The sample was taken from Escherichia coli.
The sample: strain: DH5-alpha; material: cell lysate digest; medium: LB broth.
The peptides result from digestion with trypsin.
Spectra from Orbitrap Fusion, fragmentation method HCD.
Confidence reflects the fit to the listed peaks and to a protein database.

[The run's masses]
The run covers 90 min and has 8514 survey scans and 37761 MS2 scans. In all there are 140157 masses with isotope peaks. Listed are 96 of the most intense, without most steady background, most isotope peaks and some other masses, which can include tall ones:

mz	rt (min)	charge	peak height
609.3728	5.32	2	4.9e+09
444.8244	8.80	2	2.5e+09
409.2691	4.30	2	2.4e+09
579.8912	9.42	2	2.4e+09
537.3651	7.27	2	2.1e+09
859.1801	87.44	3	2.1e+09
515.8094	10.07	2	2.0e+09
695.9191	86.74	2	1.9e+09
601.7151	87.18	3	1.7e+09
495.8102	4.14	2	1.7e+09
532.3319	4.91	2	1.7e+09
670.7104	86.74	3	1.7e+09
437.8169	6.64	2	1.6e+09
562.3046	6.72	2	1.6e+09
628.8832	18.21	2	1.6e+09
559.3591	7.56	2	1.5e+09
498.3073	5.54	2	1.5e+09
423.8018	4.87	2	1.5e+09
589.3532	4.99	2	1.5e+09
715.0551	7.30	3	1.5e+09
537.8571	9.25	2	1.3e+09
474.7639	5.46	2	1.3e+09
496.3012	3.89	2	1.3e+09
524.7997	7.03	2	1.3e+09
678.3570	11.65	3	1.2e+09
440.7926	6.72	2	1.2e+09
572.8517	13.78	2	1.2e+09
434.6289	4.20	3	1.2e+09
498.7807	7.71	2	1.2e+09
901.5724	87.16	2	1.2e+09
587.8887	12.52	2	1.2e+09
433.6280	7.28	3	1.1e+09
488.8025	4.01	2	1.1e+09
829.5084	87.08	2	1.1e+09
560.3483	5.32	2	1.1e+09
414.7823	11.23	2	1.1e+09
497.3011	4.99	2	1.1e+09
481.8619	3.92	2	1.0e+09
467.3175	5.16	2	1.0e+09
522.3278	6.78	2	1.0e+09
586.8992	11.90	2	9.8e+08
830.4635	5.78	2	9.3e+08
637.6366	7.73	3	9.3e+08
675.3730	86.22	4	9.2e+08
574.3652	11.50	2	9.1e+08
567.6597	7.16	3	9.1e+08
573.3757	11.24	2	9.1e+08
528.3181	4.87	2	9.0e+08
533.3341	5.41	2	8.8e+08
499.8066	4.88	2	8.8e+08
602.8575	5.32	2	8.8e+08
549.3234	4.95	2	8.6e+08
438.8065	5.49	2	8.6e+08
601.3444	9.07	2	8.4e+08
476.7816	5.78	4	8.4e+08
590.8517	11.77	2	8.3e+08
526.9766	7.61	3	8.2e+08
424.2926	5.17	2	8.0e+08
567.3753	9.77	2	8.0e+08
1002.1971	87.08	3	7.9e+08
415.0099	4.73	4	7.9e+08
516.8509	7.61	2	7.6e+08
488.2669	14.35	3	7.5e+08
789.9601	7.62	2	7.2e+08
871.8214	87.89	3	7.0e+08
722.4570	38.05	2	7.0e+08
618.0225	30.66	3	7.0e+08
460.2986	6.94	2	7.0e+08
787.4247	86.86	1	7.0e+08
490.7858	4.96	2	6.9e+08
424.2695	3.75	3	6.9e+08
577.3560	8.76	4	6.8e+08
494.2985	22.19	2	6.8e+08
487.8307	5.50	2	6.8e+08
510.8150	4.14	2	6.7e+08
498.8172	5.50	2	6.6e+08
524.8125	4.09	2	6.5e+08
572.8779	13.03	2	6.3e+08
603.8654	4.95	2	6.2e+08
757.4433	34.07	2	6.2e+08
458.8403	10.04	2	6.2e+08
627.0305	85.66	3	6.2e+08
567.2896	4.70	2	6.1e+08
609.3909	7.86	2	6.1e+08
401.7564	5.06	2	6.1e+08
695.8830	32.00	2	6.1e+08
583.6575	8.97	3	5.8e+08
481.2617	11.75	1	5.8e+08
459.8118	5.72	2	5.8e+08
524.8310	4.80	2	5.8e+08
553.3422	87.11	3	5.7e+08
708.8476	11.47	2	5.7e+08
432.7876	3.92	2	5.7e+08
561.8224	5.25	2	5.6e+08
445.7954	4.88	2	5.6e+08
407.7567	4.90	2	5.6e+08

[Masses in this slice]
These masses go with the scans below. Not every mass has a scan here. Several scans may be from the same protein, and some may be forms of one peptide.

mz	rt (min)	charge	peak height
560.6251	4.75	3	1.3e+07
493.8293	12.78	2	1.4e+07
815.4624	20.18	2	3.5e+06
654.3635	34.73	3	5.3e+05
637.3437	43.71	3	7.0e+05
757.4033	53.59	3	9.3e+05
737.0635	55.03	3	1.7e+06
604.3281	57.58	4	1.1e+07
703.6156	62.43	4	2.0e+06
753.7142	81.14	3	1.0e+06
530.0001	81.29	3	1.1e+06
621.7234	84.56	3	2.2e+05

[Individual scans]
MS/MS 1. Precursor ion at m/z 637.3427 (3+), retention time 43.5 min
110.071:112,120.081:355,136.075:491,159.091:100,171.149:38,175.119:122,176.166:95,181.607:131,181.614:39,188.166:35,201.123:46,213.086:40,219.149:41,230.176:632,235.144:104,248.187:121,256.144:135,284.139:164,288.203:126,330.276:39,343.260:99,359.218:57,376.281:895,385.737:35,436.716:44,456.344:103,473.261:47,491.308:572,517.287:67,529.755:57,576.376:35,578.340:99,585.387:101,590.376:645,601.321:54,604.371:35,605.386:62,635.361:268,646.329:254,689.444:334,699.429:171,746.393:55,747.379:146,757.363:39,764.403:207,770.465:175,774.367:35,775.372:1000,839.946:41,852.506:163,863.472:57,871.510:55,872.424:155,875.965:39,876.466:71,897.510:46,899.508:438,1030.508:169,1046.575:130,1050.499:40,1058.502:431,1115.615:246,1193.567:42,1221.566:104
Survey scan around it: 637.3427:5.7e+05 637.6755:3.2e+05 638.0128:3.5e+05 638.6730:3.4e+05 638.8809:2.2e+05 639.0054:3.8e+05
Potential peptides:
#1 [TMT6plex]-EGTEEPWYVVDK[TMT6plex] | 0.99
Ion assignments: 376.281 is y1 | 491.308 is y2 | 590.376 is y3 | 689.444 is y4 | 852.506 is y5 | 359.218 is b1 | 517.287 is b3 | 646.329 is b4 | 775.372 is b5 | 872.424 is b6 | 1058.502 is b7 | 1221.566 is b8 | 757.363 is b5-H2O | 747.379 is a5 | 1030.508 is a7 | 256.144 is int(PW-CO) | 284.139 is int(PW) | 136.075 is immonium Y | 159.091 is immonium W

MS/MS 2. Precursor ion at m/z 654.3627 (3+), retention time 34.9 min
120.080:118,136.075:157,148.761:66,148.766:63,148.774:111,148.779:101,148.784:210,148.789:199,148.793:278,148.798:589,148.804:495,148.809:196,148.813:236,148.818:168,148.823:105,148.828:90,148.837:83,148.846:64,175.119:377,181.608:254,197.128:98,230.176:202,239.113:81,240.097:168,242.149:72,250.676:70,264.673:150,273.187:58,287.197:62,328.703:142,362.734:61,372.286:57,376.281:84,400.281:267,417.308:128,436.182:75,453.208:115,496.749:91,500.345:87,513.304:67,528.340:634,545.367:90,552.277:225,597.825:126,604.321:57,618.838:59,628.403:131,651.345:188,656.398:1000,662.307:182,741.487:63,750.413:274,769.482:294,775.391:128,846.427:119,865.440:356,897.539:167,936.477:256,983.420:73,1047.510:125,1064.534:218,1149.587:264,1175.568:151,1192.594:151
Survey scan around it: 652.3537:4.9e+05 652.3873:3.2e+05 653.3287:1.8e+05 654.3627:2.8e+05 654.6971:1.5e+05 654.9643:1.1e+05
Potential peptides:
#1 [TMT6plex]-GLQQIQQADVVVYDR | 0.99
Ion assignments: 175.119 is y1 | 453.208 is y3 | 552.277 is y4 | 651.345 is y5 | 750.413 is y6 | 865.440 is y7 | 936.477 is y8 | 1064.534 is y9 | 1192.594 is y10 | 656.398 is b4 | 769.482 is b5 | 897.539 is b6 | 436.182 is y3-NH3 | 1047.510 is y9-NH3 | 1175.568 is y10-NH3 | 242.149 is int(LQ) | 136.075 is immonium Y

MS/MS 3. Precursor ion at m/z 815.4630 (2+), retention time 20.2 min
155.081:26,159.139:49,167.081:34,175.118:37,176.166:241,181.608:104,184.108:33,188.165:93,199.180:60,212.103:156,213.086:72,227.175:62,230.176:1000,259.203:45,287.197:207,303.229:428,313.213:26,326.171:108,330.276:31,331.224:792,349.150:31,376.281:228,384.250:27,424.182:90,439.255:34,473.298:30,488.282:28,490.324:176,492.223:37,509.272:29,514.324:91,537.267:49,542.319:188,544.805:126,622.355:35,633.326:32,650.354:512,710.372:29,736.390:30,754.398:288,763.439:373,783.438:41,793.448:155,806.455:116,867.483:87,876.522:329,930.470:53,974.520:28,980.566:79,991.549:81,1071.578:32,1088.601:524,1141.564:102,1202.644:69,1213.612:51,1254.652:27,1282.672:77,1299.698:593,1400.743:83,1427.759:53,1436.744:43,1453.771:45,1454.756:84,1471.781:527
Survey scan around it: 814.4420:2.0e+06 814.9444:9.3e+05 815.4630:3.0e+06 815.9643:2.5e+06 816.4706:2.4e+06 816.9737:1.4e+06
Potential peptides:
#1 [TMT6plex]-TPNPDILC[Carbamidomethyl]NK[TMT6plex] | 0.99
Ion assignments: 376.281 is y1 | 490.324 is y2 | 650.354 is y3 | 763.439 is y4 | 876.522 is y5 | 991.549 is y6 | 1088.601 is y7 | 544.805 is y7++ | 1202.644 is y8 | 1299.698 is y9 | 331.224 is b1 | 542.319 is b3 | 754.398 is b5 | 867.483 is b6 | 980.566 is b7 | 1254.652 is b9 | 473.298 is y2-NH3 | 633.326 is y3-NH3 | 974.520 is y6-NH3 | 1071.578 is y7-NH3 | 1282.672 is y9-NH3 | 736.390 is b5-H2O | 303.229 is a1 | 514.324 is a3 | 806.455 is precursor-H2O++ | 184.108 is int(PN-CO) | 199.180 is int(IL-CO) | 212.103 is int(PN) | 213.086 is int(PD) | 227.175 is int(IL) | 326.171 is int(PDI) | 424.182 is int(PNPD) | 439.255 is int(PDIL) | 537.267 is int(PNPDI)

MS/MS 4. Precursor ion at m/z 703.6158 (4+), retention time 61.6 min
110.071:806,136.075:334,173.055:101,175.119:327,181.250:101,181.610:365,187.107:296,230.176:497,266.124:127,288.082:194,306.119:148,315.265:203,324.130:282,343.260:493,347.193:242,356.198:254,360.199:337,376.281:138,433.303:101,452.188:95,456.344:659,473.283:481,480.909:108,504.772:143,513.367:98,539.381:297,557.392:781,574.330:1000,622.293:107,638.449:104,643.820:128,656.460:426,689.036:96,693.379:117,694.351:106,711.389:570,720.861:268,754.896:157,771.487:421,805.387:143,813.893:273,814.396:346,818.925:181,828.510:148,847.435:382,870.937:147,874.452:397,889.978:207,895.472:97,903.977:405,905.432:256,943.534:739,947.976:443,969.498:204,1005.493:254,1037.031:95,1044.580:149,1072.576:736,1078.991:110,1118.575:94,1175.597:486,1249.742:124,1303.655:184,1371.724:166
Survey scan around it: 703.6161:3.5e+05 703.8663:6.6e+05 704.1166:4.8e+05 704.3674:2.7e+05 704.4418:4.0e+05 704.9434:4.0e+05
Potential peptides:
#1 [TMT6plex]-IITVDGDEIGEHQGLMYHTLGQR | 0.99
Ion assignments: 175.119 is y1 | 360.199 is y3 | 473.283 is y4 | 574.330 is y5 | 711.389 is y6 | 356.198 is y6++ | 874.452 is y7 | 1005.493 is y8 | 1118.575 is y9 | 1175.597 is y10 | 1303.655 is y11 | 720.861 is y12++ | 480.909 is y12+++ | 813.893 is y14++ | 343.260 is b1 | 456.344 is b2 | 557.392 is b3 | 656.460 is b4 | 771.487 is b5 | 828.510 is b6 | 943.534 is b7 | 1072.576 is b8 | 1371.724 is b11 | 754.896 is b12++ | 818.925 is b13++ | 847.435 is b14++ | 903.977 is b15++ | 969.498 is b16++ | 693.379 is y6-H2O | 347.193 is y6-H2O++ | 643.820 is y11-NH3++ | 805.387 is y14-NH3++ | 539.381 is b3-H2O | 638.449 is b4-H2O | 895.472 is b15-NH3++ | 315.265 is a1 | 1044.580 is a8 | 173.055 is int(DG) | 266.124 is int(HQ) | 288.082 is int(DGD) | 306.119 is int(GEH-H2O) | 324.130 is int(GEH) | 452.188 is int(GEHQ) | 110.071 is immonium H | 136.075 is immonium Y | 814.396 is y14++ 13C

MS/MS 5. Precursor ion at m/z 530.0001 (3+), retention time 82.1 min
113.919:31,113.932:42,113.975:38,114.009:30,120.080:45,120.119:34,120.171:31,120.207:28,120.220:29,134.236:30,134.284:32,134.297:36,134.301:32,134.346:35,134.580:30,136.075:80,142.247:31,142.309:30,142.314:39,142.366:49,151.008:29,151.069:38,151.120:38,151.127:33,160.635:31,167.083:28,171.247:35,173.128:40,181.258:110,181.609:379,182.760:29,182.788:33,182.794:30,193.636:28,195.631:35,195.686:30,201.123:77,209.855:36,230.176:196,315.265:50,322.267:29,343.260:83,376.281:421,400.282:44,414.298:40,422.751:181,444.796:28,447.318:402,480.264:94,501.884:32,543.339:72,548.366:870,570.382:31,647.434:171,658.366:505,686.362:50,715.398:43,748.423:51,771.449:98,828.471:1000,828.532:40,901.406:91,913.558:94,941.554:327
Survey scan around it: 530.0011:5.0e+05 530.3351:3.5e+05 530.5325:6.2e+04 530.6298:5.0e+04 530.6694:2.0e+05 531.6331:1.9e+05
Potential peptides:
#1 [TMT6plex]-IAEDLGLVTAK[TMT6plex] | 0.99
Ion assignments: 376.281 is y1 | 447.318 is y2 | 548.366 is y3 | 647.434 is y4 | 343.260 is b1 | 414.298 is b2 | 543.339 is b3 | 658.366 is b4 | 771.449 is b5 | 828.471 is b6 | 941.554 is b7 | 315.265 is a1 | 913.558 is a7

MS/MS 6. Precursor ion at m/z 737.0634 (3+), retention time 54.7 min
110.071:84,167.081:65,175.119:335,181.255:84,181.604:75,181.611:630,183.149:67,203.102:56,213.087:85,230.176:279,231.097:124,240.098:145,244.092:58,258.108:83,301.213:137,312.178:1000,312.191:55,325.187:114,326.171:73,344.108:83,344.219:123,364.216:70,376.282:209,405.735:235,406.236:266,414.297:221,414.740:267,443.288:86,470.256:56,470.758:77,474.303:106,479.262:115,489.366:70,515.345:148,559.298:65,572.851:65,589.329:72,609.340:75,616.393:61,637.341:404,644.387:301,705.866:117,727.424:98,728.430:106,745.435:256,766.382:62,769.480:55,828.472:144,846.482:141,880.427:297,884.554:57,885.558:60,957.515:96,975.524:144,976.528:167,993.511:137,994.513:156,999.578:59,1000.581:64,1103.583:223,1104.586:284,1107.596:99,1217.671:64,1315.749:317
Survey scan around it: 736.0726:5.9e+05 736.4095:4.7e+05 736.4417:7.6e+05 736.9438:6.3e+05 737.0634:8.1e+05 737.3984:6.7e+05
Potential peptides:
#1 [TMT6plex]-AITETTEQLINEPLDHR | 0.99
Ion assignments: 175.119 is y1 | 312.178 is y2 | 637.341 is y5 | 766.382 is y6 | 880.427 is y7 | 993.511 is y8 | 414.297 is b2 | 515.345 is b3 | 644.387 is b4 | 745.435 is b5 | 846.482 is b6 | 975.524 is b7 | 1103.583 is b8 | 727.424 is b5-H2O | 828.472 is b6-H2O | 957.515 is b7-H2O | 616.393 is a4 | 203.102 is int(TT) | 213.087 is int(TE-H2O) | 231.097 is int(TE) | 240.098 is int(EQ-H2O) | 244.092 is int(NE) | 258.108 is int(EQ) | 326.171 is int(PLD) | 110.071 is immonium H | 976.528 is b7 13C | 994.513 is y8 13C | 1104.586 is b8 13C

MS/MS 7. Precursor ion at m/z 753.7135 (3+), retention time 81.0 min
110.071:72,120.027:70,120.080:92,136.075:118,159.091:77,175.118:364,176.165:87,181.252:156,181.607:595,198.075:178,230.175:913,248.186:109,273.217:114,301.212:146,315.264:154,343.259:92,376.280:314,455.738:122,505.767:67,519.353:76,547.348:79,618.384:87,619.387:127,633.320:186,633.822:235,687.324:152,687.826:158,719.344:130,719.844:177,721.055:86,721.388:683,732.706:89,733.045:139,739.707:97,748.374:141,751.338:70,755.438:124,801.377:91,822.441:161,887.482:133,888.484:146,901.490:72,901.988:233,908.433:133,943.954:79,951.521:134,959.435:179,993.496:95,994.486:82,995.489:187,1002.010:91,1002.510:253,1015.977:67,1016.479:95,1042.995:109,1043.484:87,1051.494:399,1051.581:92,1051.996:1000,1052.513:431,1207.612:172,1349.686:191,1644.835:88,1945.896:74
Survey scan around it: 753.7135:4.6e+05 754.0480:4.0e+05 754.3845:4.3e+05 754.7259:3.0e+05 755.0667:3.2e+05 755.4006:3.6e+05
Potential peptides: unidentified

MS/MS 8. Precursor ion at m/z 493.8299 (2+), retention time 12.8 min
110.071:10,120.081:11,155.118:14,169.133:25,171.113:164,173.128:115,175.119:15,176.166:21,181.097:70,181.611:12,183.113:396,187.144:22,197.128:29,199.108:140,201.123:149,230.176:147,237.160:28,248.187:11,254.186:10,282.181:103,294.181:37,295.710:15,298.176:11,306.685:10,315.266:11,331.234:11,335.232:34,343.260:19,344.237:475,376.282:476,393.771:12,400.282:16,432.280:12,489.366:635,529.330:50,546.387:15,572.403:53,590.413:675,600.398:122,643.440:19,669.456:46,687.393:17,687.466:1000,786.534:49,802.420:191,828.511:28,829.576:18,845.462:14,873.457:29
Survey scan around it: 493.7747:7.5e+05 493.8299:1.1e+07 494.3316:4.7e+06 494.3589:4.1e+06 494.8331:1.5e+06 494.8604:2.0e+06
Potential peptides: not identified

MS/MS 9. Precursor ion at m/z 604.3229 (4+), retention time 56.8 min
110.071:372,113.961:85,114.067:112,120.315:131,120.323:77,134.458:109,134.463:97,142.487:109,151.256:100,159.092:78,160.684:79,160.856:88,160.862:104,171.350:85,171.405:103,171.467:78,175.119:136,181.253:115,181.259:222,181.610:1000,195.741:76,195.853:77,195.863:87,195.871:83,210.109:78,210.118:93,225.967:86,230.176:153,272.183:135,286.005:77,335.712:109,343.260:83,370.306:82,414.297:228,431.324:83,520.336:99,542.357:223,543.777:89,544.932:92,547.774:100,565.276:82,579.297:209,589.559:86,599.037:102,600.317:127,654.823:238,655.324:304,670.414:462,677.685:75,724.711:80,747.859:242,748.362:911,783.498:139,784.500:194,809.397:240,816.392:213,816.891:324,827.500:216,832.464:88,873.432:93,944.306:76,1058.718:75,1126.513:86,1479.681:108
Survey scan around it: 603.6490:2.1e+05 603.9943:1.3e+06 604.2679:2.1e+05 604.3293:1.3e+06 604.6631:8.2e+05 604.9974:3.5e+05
Potential peptides:
#1 [TMT6plex]-IAQQLHWVDREPFTGTMR | 0.99
Ion assignments: 175.119 is y1 | 565.276 is y5 | 809.397 is y7 | 547.774 is y9++ | 654.823 is y11++ | 747.859 is y12++ | 816.392 is y13++ | 343.260 is b1 | 414.297 is b2 | 542.357 is b3 | 670.414 is b4 | 783.498 is b5 | 110.071 is immonium H | 159.092 is immonium W | 655.324 is y11++ 13C | 816.891 is y13++ 13C

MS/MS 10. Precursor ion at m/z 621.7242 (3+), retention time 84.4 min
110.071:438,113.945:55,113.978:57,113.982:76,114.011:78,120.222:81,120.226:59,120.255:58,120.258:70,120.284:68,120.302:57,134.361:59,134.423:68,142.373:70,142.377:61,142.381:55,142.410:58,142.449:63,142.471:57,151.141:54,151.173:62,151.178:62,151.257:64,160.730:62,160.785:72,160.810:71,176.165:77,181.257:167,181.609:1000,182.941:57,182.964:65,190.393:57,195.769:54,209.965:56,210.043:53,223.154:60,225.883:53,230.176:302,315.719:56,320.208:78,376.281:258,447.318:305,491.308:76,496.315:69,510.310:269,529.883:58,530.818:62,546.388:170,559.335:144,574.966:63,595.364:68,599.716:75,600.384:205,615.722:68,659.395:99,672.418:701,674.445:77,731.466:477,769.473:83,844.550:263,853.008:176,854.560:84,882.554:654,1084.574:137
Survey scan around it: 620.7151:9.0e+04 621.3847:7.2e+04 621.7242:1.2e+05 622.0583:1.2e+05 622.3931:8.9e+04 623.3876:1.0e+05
Potential peptides:
#1 [TMT6plex]-ESLLPLHLGQVAK[TMT6plex] | 0.99
Ion assignments: 376.281 is y1 | 447.318 is y2 | 546.388 is y3 | 674.445 is y4 | 731.466 is y5 | 844.550 is y6 | 491.308 is y7++ | 559.335 is b3 | 672.418 is b4 | 769.473 is b5 | 882.554 is b6 | 510.310 is b7++ | 595.364 is b9++ | 659.395 is b10++ | 854.560 is a6 | 615.722 is precursor-H2O+++ | 110.071 is immonium H

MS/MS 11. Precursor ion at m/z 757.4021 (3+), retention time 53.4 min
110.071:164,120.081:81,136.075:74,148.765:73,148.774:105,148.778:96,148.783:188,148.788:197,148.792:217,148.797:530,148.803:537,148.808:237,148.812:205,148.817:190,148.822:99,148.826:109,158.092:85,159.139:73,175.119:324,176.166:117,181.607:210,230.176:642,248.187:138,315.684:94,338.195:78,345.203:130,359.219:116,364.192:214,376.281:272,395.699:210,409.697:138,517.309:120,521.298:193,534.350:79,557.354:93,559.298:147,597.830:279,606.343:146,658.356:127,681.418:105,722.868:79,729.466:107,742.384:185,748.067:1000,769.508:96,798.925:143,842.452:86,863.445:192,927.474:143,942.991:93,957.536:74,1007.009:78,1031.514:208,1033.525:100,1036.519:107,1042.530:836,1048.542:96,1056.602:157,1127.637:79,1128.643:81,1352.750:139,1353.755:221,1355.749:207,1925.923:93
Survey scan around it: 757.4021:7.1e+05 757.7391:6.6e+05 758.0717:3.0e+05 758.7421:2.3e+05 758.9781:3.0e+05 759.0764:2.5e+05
Potential peptides:
#1 [TMT6plex]-AGYHC[Carbamidomethyl]VPQEEIN[Deamidated]QILLR | 0.15
#2 [TMT6plex]-AGYHC[Carbamidomethyl]VPQEEINQ[Deamidated]ILLR | 0.15
#3 [TMT6plex]-AGYHC[Carbamidomethyl]VPQ[Deamidated]EEINQILLR | 0.15
Positional isomers that this scan does not fully resolve.
Ion assignments for the first candidate: 175.119 is y1 | 1128.643 is y9 | 1353.755 is y11 | 521.298 is b3 | 658.356 is b4 | 409.697 is b5++ | 1048.542 is b16++ | 158.092 is y1-NH3 | 110.071 is immonium H | 136.075 is immonium Y

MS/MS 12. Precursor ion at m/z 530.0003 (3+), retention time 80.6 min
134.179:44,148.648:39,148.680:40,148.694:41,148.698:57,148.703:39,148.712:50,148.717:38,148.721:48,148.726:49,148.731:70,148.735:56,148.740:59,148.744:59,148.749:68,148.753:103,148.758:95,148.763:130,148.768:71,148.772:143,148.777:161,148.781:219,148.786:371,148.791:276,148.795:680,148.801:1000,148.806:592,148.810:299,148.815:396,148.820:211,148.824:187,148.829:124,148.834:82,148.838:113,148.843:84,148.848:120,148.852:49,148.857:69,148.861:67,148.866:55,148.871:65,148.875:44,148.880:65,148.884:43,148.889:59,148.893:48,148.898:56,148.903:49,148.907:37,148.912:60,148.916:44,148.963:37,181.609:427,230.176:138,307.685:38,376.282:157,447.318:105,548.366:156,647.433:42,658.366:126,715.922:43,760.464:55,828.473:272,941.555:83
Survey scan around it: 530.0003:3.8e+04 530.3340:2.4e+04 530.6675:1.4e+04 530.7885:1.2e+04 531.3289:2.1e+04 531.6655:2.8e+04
The same precursor as scan 5, but 2 min earlier. Shared peaks include that scan's b4, b6, b7, y1, y2, y3 and y4.
Potential peptides:
#1 [TMT6plex]-IAEDLGLVTAK[TMT6plex] | 0.90
Ion assignments: 376.282 is y1 | 447.318 is y2 | 548.366 is y3 | 647.433 is y4 | 658.366 is b4 | 828.473 is b6 | 941.555 is b7

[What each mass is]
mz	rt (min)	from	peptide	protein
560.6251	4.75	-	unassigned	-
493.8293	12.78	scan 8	unassigned	-
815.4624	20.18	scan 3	[TMT6plex]-TPNPDILC[Carbamidomethyl]NK[TMT6plex]	mnmA
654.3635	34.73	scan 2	[TMT6plex]-GLQQIQQADVVVYDR	cysG
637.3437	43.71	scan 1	[TMT6plex]-EGTEEPWYVVDK[TMT6plex]	mnmA
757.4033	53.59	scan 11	[TMT6plex]-AGYHC[Carbamidomethyl]VPQEEIN[Deamidated]QILLR (only a guess)	cysG, if the peptide is right
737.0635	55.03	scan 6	[TMT6plex]-AITETTEQLINEPLDHR	cysG
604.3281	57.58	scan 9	[TMT6plex]-IAQQLHWVDREPFTGTMR	mnmA
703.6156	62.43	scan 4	[TMT6plex]-IITVDGDEIGEHQGLMYHTLGQR	mnmA
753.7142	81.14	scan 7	unassigned	-
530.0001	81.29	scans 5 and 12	[TMT6plex]-IAEDLGLVTAK[TMT6plex]	mnmA
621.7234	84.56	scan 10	[TMT6plex]-ESLLPLHLGQVAK[TMT6plex]	cysG

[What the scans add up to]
- Scans 1, 3, 4, 5, 9 and 12: 5 peptides of tRNA-specific 2-thiouridylase MnmA (mnmA, Q8X735). These scans cover residues 95-104, 181-191, 221-243, 253-264 and 288-305 of its 368 residues.
- Scans 2, 6 and 10: 3 peptides of Siroheme synthase (cysG, P0AEA9). These scans cover residues 144-156, 199-215 and 235-249 of its 457 residues. Scan 11 may belong here too.